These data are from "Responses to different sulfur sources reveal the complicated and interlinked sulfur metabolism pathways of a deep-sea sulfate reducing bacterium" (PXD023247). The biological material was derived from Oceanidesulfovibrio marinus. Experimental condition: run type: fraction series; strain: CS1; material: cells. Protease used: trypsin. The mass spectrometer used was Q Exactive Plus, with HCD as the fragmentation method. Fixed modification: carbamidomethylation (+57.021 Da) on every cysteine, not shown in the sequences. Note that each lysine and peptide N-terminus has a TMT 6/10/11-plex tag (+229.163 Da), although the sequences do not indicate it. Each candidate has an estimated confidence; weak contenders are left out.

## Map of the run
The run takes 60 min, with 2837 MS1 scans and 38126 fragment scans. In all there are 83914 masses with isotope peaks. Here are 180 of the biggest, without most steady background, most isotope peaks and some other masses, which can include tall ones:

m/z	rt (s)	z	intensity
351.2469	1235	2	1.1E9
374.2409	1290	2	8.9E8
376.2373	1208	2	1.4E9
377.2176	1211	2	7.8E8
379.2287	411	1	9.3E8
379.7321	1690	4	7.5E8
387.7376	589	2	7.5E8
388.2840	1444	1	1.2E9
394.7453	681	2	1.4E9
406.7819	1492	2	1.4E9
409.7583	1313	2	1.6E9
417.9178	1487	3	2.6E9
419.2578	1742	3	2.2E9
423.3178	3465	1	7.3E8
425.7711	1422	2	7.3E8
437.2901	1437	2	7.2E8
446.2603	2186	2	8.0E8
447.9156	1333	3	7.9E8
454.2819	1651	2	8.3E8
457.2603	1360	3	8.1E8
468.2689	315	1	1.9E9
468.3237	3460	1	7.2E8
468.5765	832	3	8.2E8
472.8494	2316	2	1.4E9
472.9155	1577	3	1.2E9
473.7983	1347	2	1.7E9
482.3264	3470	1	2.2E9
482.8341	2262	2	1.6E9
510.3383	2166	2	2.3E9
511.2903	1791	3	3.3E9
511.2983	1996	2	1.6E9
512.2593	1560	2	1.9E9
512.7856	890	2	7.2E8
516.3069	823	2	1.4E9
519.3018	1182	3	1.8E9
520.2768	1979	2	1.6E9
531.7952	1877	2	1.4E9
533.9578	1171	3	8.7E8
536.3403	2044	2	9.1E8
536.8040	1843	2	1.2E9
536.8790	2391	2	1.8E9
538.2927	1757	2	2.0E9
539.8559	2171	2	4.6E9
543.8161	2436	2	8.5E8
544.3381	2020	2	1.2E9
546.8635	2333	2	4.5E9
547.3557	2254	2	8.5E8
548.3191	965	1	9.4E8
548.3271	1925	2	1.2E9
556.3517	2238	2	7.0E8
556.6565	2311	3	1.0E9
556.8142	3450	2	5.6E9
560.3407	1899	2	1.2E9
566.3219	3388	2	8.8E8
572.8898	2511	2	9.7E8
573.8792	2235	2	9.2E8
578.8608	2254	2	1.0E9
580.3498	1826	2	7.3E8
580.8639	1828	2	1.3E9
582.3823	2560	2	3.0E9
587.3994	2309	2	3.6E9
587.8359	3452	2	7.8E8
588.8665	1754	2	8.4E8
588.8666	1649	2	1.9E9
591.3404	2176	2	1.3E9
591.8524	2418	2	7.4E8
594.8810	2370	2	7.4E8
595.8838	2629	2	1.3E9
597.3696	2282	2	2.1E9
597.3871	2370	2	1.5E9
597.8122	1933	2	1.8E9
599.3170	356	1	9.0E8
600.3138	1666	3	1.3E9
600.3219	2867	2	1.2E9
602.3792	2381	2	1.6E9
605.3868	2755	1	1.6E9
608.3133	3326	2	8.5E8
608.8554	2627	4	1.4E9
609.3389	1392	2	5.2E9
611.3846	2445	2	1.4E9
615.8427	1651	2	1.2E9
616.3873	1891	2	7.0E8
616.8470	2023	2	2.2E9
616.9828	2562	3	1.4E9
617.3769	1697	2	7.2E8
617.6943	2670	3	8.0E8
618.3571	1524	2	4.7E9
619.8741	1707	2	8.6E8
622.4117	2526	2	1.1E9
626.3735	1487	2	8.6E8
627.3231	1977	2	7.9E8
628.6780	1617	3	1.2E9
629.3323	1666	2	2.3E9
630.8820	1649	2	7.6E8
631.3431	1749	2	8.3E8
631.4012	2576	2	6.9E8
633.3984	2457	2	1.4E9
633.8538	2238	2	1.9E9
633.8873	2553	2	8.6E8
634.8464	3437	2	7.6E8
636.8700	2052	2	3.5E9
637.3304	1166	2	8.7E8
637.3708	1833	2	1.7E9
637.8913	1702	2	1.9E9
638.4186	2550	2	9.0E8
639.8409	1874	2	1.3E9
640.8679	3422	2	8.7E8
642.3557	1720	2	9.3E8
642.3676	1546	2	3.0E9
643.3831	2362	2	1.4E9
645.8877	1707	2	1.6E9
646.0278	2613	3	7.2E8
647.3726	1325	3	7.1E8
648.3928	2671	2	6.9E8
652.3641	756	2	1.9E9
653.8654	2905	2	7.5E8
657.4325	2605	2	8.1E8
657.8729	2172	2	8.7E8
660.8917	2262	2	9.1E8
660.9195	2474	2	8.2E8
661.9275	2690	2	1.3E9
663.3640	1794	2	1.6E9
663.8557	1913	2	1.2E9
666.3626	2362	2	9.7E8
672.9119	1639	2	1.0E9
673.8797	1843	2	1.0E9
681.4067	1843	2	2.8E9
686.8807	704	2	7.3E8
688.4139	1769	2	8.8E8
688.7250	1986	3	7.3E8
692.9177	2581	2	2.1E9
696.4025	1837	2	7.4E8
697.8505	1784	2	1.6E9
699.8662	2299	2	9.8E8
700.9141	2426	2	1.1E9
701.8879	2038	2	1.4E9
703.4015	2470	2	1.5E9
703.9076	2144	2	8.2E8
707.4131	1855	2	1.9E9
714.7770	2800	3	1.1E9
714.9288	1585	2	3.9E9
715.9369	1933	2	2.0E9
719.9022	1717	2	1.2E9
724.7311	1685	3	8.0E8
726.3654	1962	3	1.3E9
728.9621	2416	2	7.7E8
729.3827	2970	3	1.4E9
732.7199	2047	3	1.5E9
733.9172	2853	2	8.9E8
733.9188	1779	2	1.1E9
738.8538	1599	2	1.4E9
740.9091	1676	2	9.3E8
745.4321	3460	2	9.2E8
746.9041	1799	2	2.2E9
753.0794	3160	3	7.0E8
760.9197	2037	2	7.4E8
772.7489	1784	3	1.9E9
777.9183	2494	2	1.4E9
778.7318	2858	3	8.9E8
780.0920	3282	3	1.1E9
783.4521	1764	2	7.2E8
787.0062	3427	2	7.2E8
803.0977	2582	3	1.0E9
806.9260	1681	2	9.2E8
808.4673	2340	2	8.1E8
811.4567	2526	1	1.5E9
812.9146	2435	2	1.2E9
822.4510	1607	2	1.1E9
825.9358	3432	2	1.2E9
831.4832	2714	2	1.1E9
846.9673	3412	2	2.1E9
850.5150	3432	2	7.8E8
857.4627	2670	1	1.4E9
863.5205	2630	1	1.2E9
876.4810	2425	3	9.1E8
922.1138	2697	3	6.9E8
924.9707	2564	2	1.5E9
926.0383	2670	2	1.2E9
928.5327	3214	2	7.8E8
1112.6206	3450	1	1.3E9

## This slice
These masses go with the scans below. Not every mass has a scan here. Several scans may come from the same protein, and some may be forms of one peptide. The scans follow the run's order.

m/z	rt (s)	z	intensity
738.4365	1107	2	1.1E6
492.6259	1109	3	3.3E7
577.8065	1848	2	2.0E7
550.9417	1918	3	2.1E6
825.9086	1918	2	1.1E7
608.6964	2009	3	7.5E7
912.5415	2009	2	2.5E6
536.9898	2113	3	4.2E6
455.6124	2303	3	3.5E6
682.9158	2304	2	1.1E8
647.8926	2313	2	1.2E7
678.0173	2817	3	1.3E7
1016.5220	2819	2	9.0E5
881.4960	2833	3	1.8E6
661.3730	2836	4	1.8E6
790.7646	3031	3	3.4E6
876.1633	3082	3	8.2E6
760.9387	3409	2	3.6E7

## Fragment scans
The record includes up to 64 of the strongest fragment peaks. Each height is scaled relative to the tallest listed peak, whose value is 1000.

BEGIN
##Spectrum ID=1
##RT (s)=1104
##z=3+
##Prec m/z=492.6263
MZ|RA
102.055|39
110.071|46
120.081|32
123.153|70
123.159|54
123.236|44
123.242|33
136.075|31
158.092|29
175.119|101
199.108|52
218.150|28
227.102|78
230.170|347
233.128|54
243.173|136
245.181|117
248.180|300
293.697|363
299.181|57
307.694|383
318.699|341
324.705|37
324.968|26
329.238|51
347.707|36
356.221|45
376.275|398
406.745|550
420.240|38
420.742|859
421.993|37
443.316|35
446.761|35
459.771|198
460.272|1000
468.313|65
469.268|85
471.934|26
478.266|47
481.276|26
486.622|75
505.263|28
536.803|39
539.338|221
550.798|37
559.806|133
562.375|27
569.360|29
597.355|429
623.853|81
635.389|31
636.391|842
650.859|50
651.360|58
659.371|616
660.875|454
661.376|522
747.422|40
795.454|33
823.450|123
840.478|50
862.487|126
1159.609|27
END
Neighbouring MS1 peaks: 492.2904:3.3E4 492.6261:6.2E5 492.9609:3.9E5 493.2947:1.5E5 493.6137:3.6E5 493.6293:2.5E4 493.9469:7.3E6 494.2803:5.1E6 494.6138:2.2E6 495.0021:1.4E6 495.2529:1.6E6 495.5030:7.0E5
Top hit: VREPEPYK
How sure: confident, 99%
Source protein: Large ribosomal subunit protein uL6 (rplF, A0A6P1ZCN2)
Interpreted peaks: 376.28: y1, 539.34: y2, 636.39: y3, 318.70: y3++, 862.49: y5, 329.24: b1, 243.17: b2++, 307.69: b3++, 356.22: b4++, 840.48: b5, 420.74: b5++, 469.27: b6++, 550.80: b7++, 747.42: y4-H2O, 468.31: b2-NH3, 597.36: b3-NH3, 299.18: b3-NH3++, 347.71: b4-NH3++, 823.45: b5-NH3, 486.62: precursor-H2O+++, 199.11: EP-CO internal, 227.10: EP internal, 102.06: imm. E, 136.08: imm. Y, 230.17: whole tag

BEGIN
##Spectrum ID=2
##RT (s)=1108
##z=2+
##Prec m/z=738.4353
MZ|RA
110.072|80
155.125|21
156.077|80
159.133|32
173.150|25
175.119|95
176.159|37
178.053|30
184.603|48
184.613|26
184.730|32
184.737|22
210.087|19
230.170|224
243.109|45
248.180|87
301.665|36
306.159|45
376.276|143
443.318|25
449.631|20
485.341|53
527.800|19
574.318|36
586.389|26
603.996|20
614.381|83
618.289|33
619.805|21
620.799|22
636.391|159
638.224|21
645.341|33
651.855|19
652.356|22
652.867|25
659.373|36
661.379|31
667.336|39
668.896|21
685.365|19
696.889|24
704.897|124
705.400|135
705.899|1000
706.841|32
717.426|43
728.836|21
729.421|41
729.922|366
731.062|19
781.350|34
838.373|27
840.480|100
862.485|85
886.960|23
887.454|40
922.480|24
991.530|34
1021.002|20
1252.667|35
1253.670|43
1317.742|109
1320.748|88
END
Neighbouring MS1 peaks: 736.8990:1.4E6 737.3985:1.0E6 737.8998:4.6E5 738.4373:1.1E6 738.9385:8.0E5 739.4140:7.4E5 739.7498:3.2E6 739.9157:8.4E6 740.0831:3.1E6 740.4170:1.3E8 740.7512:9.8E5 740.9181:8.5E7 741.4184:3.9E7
Same neutral mass as scan 1, in a different charge state and at about the same time. Recurring here: that scan's b5, y1, y3 and y5.
Top hit: VREPEPYK
How sure: fairly confident, 95%
Source protein: Large ribosomal subunit protein uL6 (rplF, A0A6P1ZCN2)
Interpreted peaks: 376.28: y1, 636.39: y3, 862.49: y5, 991.53: y6, 574.32: y7++, 485.34: b2, 614.38: b3, 840.48: b5, 586.39: a3, 729.92: precursor-NH3++, 230.17: whole tag

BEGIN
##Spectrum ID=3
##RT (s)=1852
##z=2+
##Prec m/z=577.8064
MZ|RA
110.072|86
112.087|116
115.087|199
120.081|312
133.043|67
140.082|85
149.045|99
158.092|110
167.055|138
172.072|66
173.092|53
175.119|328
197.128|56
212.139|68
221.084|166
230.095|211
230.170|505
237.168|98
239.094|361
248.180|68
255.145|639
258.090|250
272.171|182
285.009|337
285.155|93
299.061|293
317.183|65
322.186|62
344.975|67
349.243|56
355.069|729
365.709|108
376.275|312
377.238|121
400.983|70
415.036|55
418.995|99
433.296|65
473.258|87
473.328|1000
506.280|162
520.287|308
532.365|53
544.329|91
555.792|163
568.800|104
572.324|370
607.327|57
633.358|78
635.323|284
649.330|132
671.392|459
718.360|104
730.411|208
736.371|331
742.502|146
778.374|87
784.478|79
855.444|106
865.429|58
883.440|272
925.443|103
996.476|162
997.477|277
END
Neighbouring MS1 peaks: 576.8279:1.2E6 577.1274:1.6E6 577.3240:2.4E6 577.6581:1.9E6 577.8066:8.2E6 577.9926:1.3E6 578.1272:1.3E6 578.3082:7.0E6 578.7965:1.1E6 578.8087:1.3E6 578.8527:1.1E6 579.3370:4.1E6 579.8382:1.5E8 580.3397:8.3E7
Top hit: FEETFPR
How sure: confident, 99%
Source protein: Glycosyl transferase family 28 C-terminal domain-containing protein (DQK91_08390, A0A6P1ZHE2)
Interpreted peaks: 175.12: y1, 272.17: y2, 520.29: y4, 649.33: y5, 778.37: y6, 377.24: b1, 506.28: b2, 635.32: b3, 736.37: b4, 883.44: b5, 158.09: y1-NH3, 255.15: y2-NH3, 718.36: b4-H2O, 865.43: b5-H2O, 349.24: a1, 607.33: a3, 855.44: a5, 568.80: precursor-H2O++, 112.09: imm. R-NH3, 120.08: imm. F, 230.17: whole tag
Another precursor seems to contribute: GEGVVITDPCPK, charge 3, m/z 577.32; its peaks: 376.28: y1, 473.26: b3, 473.33: y2, 572.32: b4, 633.36: y3, 671.39: b5, 730.41: y4, 784.48: b6

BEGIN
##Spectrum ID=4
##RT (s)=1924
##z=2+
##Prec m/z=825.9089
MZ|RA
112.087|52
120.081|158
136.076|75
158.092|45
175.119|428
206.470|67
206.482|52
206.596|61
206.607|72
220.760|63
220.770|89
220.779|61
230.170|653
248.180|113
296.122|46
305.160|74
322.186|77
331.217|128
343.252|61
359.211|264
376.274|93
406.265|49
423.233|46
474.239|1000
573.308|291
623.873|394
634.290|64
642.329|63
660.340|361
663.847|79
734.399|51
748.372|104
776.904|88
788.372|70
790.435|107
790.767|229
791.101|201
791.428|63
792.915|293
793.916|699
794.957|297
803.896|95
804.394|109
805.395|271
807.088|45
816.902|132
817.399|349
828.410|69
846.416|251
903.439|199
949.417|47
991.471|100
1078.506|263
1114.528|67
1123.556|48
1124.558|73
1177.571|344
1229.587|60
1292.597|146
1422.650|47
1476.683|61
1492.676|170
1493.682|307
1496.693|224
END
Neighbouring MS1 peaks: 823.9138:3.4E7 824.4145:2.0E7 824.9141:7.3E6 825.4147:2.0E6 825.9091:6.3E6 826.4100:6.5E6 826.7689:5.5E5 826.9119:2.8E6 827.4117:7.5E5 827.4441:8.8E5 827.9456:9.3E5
Top hit: EDVSWGPNNTFR
How sure: confident, 99%
Source protein: Amine oxidase (E8L03_18275, A0ABX6NM95)
Interpreted peaks: 175.12: y1, 322.19: y2, 423.23: y3, 748.37: y6, 805.40: y7, 991.47: y8, 1078.51: y9, 1177.57: y10, 1292.60: y11, 359.21: b1, 474.24: b2, 573.31: b3, 660.34: b4, 846.42: b5, 903.44: b6, 1114.53: b8, 1476.68: b11, 158.09: y1-NH3, 305.16: y2-NH3, 634.29: y5-NH3, 788.37: y7-NH3, 642.33: b4-H2O, 828.41: b5-H2O, 331.22: a1, 816.90: precursor-H2O++, 817.40: precursor-NH3++, 112.09: imm. R-NH3, 120.08: imm. F, 230.17: whole tag

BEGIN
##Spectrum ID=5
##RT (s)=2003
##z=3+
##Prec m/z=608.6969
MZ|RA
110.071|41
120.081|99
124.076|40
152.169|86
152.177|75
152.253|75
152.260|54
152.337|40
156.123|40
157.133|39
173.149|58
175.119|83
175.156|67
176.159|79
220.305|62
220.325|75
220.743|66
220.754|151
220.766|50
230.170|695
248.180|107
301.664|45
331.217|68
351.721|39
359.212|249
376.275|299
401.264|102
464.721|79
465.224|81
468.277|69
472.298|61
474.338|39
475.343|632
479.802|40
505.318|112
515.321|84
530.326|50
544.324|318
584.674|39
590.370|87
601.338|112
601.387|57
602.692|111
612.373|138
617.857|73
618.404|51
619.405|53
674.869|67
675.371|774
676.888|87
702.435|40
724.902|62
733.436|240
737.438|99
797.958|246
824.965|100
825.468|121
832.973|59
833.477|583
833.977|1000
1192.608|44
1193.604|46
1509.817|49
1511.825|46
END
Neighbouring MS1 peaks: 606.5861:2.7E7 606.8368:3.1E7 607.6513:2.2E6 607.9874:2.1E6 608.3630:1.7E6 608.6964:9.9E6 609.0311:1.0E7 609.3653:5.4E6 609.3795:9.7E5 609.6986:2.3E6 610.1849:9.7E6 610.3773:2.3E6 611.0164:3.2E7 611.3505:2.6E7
Top hit: EIEKEFDVK
How sure: confident, 99%
Source protein: Response regulator (DQK91_12700, A0A6P1ZI66)
Interpreted peaks: 376.28: y1, 475.34: y2, 590.37: y3, 737.44: y4, 612.37: y6++, 676.89: y7++, 733.44: y8++, 359.21: b1, 472.30: b2, 601.34: b3, 479.80: b4++, 544.32: b5++, 617.86: b6++, 675.37: b7++, 724.90: b8++, 331.22: a1, 602.69: precursor-H2O+++, 120.08: imm. F, 230.17: whole tag

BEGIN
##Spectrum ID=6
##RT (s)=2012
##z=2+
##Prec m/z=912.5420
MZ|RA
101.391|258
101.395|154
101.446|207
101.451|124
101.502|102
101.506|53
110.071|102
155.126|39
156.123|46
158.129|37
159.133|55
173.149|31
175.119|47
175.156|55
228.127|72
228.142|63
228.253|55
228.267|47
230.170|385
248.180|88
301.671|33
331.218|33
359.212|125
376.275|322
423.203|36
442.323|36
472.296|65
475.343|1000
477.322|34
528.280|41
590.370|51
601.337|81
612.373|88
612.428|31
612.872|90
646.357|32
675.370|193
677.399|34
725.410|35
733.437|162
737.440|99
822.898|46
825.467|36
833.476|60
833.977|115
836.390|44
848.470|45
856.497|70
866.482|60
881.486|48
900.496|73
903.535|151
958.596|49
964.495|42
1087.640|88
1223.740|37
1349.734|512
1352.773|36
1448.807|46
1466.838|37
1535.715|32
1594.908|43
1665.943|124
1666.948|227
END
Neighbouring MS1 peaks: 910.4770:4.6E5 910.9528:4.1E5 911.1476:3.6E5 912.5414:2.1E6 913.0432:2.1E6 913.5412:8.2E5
Same neutral mass as scan 5, in a different charge state and at about the same time. The peaks in common include that scan's b3, b7++, y1, y2, y3, y4, y6++ and y8++.
Top hit: EIEKEFDVK
How sure: confident, 99%
Source protein: Response regulator (DQK91_12700, A0A6P1ZI66)
Interpreted peaks: 376.28: y1, 475.34: y2, 590.37: y3, 737.44: y4, 866.48: y5, 1223.74: y6, 612.37: y6++, 1352.77: y7, 733.44: y8++, 359.21: b1, 472.30: b2, 601.34: b3, 958.60: b4, 1087.64: b5, 1349.73: b7, 675.37: b7++, 1448.81: b8, 848.47: y5-H2O, 331.22: a1, 903.54: precursor-H2O++, 230.17: whole tag, 612.87: y6++ iso1

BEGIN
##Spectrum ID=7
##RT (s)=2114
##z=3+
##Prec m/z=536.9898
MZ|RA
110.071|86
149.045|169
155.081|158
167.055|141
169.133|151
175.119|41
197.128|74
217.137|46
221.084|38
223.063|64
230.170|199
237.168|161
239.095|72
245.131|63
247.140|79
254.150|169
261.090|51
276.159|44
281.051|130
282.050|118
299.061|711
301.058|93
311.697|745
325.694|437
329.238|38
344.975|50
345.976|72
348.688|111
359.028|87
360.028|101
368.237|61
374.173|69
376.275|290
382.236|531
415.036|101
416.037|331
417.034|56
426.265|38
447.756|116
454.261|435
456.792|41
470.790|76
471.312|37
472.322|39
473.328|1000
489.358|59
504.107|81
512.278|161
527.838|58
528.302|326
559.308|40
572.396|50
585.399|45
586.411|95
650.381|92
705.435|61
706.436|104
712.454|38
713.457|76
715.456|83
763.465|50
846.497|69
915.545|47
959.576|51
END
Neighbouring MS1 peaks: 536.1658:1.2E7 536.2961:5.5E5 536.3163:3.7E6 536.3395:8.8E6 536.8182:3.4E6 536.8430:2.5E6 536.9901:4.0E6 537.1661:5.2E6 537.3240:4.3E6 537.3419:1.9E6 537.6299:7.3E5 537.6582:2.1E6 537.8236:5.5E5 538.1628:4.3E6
Top hit: SHPVLMELPK
How sure: confident, 99%
Source protein: Large ribosomal subunit protein uL6 (rplF, A0A6P1ZCN2)
Interpreted peaks: 376.28: y1, 473.33: y2, 237.17: y2++, 586.41: y3, 715.46: y4, 846.50: y5, 959.58: y6, 454.26: b2, 276.16: b3++, 650.38: b4, 325.69: b4++, 763.47: b5, 382.24: b5++, 447.76: b6++, 512.28: b7++, 426.27: a2, 169.13: PV-CO internal, 197.13: PV internal, 217.14: LM-CO internal, 245.13: LM internal, 261.09: ME internal, 374.17: LME internal, 110.07: imm. H, 230.17: whole tag

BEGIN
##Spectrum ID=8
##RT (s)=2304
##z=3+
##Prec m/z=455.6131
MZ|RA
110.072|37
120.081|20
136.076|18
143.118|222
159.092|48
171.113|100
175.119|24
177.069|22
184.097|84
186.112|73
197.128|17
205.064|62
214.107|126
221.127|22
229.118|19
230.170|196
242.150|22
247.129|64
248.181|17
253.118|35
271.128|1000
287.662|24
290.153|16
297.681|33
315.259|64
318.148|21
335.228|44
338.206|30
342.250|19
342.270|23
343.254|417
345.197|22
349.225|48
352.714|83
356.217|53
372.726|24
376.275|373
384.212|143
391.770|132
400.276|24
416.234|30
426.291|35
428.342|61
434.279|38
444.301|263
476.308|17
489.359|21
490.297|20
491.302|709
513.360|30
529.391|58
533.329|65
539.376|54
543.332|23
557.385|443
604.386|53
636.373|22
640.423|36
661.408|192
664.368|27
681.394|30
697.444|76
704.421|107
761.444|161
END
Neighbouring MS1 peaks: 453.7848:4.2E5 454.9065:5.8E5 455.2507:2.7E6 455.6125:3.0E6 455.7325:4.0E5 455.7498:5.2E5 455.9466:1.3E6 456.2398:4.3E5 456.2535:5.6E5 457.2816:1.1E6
Top hit: LTIM[Oxidation]GIDK
How sure: confident, 99%
Source protein: Large ribosomal subunit protein uL6 (rplF, A0A6P1ZCN2)
Interpreted peaks: 376.28: y1, 491.30: y2, 604.39: y3, 661.41: y4, 343.25: b1, 444.30: b2, 557.39: b3, 704.42: b4, 761.44: b5, 426.29: b2-H2O, 539.38: b3-H2O, 640.42: b4-CH4SO, 697.44: b5-CH4SO, 315.26: a1, 529.39: a3, 434.28: precursor-CH4SO+++, 143.12: GI-CO internal, 171.11: GI internal, 177.07: M[Oxidation]G-CO internal, 205.06: M[Oxidation]G internal, 229.12: ID internal, 318.15: IM[Oxidation]G internal, 230.17: whole tag

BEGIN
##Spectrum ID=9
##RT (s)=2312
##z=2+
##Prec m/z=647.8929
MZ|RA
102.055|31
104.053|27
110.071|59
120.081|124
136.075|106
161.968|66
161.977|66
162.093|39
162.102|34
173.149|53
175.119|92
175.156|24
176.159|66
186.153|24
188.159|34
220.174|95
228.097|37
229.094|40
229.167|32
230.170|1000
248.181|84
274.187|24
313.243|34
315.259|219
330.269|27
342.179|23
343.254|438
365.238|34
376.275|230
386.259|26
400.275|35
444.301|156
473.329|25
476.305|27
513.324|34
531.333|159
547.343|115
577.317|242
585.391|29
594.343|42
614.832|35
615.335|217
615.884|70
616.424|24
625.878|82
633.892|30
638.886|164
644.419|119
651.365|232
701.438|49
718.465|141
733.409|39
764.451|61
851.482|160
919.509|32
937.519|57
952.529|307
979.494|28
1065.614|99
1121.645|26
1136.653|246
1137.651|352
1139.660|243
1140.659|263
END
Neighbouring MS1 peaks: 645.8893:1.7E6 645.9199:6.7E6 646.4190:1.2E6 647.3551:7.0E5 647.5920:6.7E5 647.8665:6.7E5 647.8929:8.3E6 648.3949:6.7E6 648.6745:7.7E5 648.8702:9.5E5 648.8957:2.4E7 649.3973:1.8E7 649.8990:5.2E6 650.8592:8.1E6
Top hit: LTSIGW[Dioxidation]K
How sure: fairly confident, 90%
Source protein: GDP-L-fucose synthase (fcl, A0A6P1ZLX3)
Interpreted peaks: 376.28: y1, 594.34: y2, 651.37: y3, 764.45: y4, 851.48: y5, 952.53: y6, 343.25: b1, 444.30: b2, 531.33: b3, 644.42: b4, 701.44: b5, 919.51: b6, 577.32: y2-NH3, 513.32: b3-H2O, 315.26: a1, 616.42: a4, 638.89: precursor-H2O++, 230.17: whole tag

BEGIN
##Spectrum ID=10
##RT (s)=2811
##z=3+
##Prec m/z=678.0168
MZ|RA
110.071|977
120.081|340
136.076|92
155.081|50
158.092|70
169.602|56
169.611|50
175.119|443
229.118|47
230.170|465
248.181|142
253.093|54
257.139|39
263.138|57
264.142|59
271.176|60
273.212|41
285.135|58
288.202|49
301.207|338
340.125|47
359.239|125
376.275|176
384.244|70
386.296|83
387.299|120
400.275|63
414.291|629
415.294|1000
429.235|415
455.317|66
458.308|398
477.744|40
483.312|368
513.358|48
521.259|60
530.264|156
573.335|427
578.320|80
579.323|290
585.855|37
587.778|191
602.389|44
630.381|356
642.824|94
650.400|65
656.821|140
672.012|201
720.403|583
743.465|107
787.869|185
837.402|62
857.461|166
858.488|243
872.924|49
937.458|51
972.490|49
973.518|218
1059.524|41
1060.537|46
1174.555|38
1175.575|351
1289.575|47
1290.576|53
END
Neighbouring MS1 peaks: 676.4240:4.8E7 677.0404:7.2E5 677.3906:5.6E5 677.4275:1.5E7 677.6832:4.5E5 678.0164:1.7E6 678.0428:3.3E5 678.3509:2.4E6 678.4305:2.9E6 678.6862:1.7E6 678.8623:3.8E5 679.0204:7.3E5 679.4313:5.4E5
Top hit: PGVFLDDSDHFDVALR
How sure: confident, 99%
Source protein: Small ribosomal subunit protein bS21 (rpsU, A0A6P1ZIG7)
Interpreted peaks: 175.12: y1, 288.20: y2, 359.24: y3, 458.31: y4, 573.34: y5, 720.40: y6, 857.46: y7, 429.24: y7++, 972.49: y8, 1059.52: y9, 530.26: y9++, 1174.56: y10, 587.78: y10++, 1289.58: y11, 384.24: b2, 483.31: b3, 630.38: b4, 743.47: b5, 858.49: b6, 973.52: b7, 1175.58: b9, 656.82: b10++, 787.87: b12++, 837.40: b13++, 872.92: b14++, 158.09: y1-NH3, 271.18: y2-NH3, 477.74: y8-H2O++, 521.26: y9-H2O++, 455.32: a3, 602.39: a4, 672.01: precursor-H2O+++, 229.12: LD internal, 253.09: DH internal, 257.14: HF-CO internal, 285.14: HF internal, 340.13: SDH internal, 110.07: imm. H, 120.08: imm. F, 230.17: whole tag, 1060.54: y9 iso1, 1290.58: y11 iso1

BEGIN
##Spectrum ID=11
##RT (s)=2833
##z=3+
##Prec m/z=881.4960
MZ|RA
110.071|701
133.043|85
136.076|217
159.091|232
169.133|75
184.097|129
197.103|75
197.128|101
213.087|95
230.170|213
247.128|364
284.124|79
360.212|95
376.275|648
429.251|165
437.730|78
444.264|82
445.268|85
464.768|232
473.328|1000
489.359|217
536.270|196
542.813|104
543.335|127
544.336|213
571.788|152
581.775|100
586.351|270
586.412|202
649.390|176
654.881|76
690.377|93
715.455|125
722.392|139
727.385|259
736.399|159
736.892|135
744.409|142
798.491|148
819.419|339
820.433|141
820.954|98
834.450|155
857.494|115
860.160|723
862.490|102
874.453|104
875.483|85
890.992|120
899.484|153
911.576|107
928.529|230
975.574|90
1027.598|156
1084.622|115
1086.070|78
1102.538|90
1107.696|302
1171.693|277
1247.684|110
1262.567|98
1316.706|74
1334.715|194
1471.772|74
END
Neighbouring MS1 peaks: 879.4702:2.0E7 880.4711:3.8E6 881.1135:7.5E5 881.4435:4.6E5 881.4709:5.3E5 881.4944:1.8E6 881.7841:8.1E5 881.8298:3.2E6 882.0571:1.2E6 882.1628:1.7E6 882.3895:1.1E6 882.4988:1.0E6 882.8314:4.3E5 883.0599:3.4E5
Against scan 7, this peptide measures about 1033.52 Da heavier. The peaks in common include that scan's y1, y2, y3 and y4.
Top hit: GNTIELAVGYSHPVLM[Oxidation]ELPK
How sure: confident, 99%
Source protein: Large ribosomal subunit protein uL6 (rplF, A0A6P1ZCN2)
Interpreted peaks: 376.28: y1, 473.33: y2, 586.41: y3, 715.46: y4, 862.49: y5, 975.57: y6, 1171.69: y8, 586.35: y8++, 654.88: y9++, 744.41: b5, 857.49: b6, 928.53: b7, 1027.60: b8, 1084.62: b9, 1247.68: b10, 1334.72: b11, 1471.77: b12, 834.45: b14++, 890.99: b15++, 798.49: y5-CH4SO, 911.58: y6-CH4SO, 1107.70: y8-CH4SO, 727.39: b5-NH3, 1316.71: b11-H2O, 860.16: precursor-CH4SO+++, 875.48: precursor-H2O+++, 169.13: PV-CO internal, 197.13: PV internal, 110.07: imm. H, 136.08: imm. Y, 230.17: whole tag

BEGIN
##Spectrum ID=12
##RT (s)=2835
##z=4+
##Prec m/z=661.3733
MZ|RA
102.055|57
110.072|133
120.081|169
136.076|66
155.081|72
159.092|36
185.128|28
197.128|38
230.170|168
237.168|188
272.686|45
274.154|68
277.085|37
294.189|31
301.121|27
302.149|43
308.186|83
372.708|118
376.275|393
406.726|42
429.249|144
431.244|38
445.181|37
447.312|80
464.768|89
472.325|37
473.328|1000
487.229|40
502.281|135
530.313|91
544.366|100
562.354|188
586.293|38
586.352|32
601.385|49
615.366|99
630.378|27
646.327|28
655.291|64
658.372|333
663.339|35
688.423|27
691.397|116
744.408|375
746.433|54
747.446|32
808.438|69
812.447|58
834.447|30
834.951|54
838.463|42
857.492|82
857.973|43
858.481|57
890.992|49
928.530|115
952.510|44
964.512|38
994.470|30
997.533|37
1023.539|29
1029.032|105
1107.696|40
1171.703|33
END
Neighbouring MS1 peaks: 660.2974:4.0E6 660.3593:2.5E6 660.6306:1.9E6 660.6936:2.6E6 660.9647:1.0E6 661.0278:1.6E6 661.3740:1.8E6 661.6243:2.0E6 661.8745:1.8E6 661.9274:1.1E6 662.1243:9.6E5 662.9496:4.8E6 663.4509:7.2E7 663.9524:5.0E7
The same neutral mass as scan 11, in a different charge state and at about the same time. Recurring here: that scan's b6, b7, b14++, b15++, y1, y2, y8 and y8++.
Top hit: GNTIELAVGYSHPVLM[Oxidation]ELPK
How sure: confident, 99%
Source protein: Large ribosomal subunit protein uL6 (rplF, A0A6P1ZCN2)
Interpreted peaks: 376.28: y1, 473.33: y2, 237.17: y2++, 1171.70: y8, 586.35: y8++, 808.44: y12++, 857.97: y13++, 502.28: b3, 615.37: b4, 744.41: b5, 857.49: b6, 928.53: b7, 834.45: b14++, 890.99: b15++, 964.51: b16++, 1029.03: b17++, 1107.70: y8-CH4SO, 185.13: LA internal, 197.13: PV internal, 277.09: M[Oxidation]E internal, 445.18: GYSH internal, 586.29: PVLM[Oxidation]E internal, 102.06: imm. E, 110.07: imm. H, 136.08: imm. Y, 230.17: whole tag, 834.95: b14++ iso1, 858.48: y13++ iso1
Another precursor seems to contribute: GGSVQPGFANFEWK, charge 3, m/z 661.36; its peaks: 431.24: b3, 530.31: b4, 562.35: y2, 658.37: b5, 691.40: y3, 812.45: b7, 838.46: y4, 952.51: y5, 1023.54: y6

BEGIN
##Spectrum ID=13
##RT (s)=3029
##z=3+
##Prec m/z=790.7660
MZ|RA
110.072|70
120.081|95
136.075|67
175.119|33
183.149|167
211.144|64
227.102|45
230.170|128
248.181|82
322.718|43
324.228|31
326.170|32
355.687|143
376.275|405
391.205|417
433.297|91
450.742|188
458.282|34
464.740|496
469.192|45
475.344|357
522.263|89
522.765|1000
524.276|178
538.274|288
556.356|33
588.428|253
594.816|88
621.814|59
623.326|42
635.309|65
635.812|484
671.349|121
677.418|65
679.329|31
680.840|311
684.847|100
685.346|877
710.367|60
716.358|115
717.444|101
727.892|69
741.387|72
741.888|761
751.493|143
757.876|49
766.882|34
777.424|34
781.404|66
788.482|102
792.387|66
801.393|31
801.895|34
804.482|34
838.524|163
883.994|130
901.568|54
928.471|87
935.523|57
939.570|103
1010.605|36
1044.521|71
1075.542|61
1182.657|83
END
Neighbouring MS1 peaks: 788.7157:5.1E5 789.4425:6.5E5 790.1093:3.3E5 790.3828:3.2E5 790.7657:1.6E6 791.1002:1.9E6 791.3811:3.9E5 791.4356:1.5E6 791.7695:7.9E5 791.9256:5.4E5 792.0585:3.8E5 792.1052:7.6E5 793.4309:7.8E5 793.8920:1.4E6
Top hit: EVHDAFFLGDATSYIVK
How sure: confident, 99%
Source protein: Response regulator (DQK91_12700, A0A6P1ZI66)
Interpreted peaks: 376.28: y1, 475.34: y2, 588.43: y3, 751.49: y4, 838.52: y5, 939.57: y6, 1010.61: y7, 1182.66: y9, 458.28: b2, 710.37: b4, 355.69: b4++, 781.40: b5, 391.21: b5++, 928.47: b6, 464.74: b6++, 1075.54: b7, 538.27: b7++, 594.82: b8++, 623.33: b9++, 680.84: b10++, 716.36: b11++, 766.88: b12++, 757.88: b12-H2O++, 801.39: b13-H2O++, 110.07: imm. H, 120.08: imm. F, 136.08: imm. Y, 230.17: whole tag, 801.90: b13-H2O++ iso1

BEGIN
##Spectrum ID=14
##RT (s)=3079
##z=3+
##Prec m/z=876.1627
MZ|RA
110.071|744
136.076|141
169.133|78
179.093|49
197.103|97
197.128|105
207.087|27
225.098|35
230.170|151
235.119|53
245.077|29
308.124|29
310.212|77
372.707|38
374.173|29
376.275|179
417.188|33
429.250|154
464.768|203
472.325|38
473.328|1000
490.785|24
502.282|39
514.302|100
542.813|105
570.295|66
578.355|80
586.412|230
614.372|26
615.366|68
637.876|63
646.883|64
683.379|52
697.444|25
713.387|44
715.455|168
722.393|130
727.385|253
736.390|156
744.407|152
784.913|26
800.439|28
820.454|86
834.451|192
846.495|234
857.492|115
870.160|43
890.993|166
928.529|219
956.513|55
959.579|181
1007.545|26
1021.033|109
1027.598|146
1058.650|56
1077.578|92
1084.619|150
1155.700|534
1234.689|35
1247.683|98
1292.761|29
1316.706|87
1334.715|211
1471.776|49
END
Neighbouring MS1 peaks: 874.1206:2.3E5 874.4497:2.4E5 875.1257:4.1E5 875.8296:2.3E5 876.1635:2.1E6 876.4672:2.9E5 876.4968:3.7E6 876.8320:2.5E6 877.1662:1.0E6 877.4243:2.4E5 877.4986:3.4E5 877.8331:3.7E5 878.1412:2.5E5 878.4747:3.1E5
Against scan 12, the neutral mass is about 16.00 Da lighter. Shared peaks include that scan's b4, b5, b6, b7, b14++, b15++, y1 and y2. Shifted by that mass, divided by the ion's charge: scan 12's b16++ to 956.51, b17++ to 1021.03, y8 to 1155.70, y8++ to 578.36, y12++ to 800.44.
Top hit: GNTIELAVGYSHPVLMELPK
How sure: confident, 99%
Source protein: Large ribosomal subunit protein uL6 (rplF, A0A6P1ZCN2)
Interpreted peaks: 376.28: y1, 473.33: y2, 586.41: y3, 715.46: y4, 846.50: y5, 959.58: y6, 1058.65: y7, 1155.70: y8, 578.36: y8++, 1292.76: y9, 646.88: y9++, 800.44: y12++, 502.28: b3, 615.37: b4, 744.41: b5, 857.49: b6, 928.53: b7, 1027.60: b8, 1084.62: b9, 1247.68: b10, 1334.72: b11, 1471.78: b12, 736.39: b12++, 784.91: b13++, 834.45: b14++, 890.99: b15++, 956.51: b16++, 1021.03: b17++, 1077.58: b18++, 697.44: y4-H2O, 637.88: y9-H2O++, 727.39: b5-NH3, 1316.71: b11-H2O, 870.16: precursor-H2O+++, 169.13: PV-CO internal, 197.10: SH-CO internal, 197.13: PV internal, 207.09: SH-H2O internal, 225.10: SH internal, 235.12: HP internal, 308.12: GYS internal, 310.21: PVL internal, 374.17: LME internal, 570.30: PVLME internal, 683.38: PVLMEL internal, 110.07: imm. H, 136.08: imm. Y, 230.17: whole tag

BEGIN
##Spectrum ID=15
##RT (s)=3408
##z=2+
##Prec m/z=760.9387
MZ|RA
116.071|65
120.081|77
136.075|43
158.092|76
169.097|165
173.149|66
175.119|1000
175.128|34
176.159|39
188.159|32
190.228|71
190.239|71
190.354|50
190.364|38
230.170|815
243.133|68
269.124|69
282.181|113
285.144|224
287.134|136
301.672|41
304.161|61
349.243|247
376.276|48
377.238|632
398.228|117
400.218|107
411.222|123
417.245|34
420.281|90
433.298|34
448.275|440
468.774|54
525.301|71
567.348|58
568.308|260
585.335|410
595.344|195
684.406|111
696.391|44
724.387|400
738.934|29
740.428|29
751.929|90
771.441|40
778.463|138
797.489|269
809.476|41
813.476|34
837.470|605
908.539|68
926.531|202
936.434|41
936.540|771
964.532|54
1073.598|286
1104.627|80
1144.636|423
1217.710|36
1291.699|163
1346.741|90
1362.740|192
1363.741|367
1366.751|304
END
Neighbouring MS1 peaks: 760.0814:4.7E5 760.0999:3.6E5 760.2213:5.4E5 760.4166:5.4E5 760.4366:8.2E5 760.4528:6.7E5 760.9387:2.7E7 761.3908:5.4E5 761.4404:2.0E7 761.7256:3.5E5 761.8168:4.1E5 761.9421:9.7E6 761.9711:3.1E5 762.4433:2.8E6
Top hit: FAFELVPALER
How sure: confident, 99%
Source protein: Glycosyl transferase family 28 C-terminal domain-containing protein (DQK91_08390, A0A6P1ZHE2)
Interpreted peaks: 175.12: y1, 304.16: y2, 417.25: y3, 585.34: y5, 684.41: y6, 797.49: y7, 926.53: y8, 1073.60: y9, 1144.64: y10, 377.24: b1, 448.28: b2, 595.34: b3, 724.39: b4, 837.47: b5, 936.54: b6, 1104.63: b8, 1217.71: b9, 158.09: y1-NH3, 287.13: y2-NH3, 400.22: y3-NH3, 568.31: y5-NH3, 349.24: a1, 420.28: a2, 567.35: a3, 696.39: a4, 809.48: a5, 908.54: a6, 751.93: precursor-H2O++, 169.10: PA internal, 243.13: EL internal, 282.18: PAL internal, 411.22: PALE internal, 120.08: imm. F, 230.17: whole tag

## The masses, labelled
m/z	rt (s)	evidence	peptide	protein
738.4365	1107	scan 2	VREPEPYK	rplF
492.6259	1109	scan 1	VREPEPYK	rplF
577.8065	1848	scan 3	FEETFPR	Glycosyl transferase family 28 C-terminal domain-containing protein (A0A6P1ZHE2)
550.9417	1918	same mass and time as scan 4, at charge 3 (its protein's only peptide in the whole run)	EDVSWGPNNTFR	Amine oxidase (A0ABX6NM95) (rests on one peptide)
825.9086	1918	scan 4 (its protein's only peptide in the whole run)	EDVSWGPNNTFR	Amine oxidase (A0ABX6NM95) (rests on one peptide)
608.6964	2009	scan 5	EIEKEFDVK	Response regulator (A0A6P1ZI66)
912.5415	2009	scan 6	EIEKEFDVK	Response regulator (A0A6P1ZI66)
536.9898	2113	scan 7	SHPVLMELPK	rplF
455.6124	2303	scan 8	LTIM[Oxidation]GIDK	rplF
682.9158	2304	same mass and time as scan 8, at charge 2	LTIM[Oxidation]GIDK	rplF
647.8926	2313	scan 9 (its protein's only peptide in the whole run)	LTSIGW[Dioxidation]K	fcl (rests on one peptide)
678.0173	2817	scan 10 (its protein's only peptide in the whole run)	PGVFLDDSDHFDVALR	rpsU (rests on one peptide)
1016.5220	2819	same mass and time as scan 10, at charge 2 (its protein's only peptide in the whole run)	PGVFLDDSDHFDVALR	rpsU (rests on one peptide)
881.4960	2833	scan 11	GNTIELAVGYSHPVLM[Oxidation]ELPK	rplF
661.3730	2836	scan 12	GNTIELAVGYSHPVLM[Oxidation]ELPK	rplF
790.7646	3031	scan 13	EVHDAFFLGDATSYIVK	Response regulator (A0A6P1ZI66)
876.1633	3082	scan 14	GNTIELAVGYSHPVLMELPK	rplF
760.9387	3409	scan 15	FAFELVPALER	Glycosyl transferase family 28 C-terminal domain-containing protein (A0A6P1ZHE2)

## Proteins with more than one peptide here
- Scans 1, 2, 7, 8, 11, 12 and 14: 4 peptides of Large ribosomal subunit protein uL6 (rplF, A0A6P1ZCN2). These scans cover residues 100-119, 130-137 and 150-157 of its 178 residues.
- Scans 3 and 15: 2 peptides of Glycosyl transferase family 28 C-terminal domain-containing protein (DQK91_08390, A0A6P1ZHE2). These scans cover residues 114-124 and 176-182 of its 404 residues.
- Scans 5, 6 and 13: 2 peptides of Response regulator (DQK91_12700, A0A6P1ZI66). These scans cover residues 72-80 and 98-114 of its 136 residues.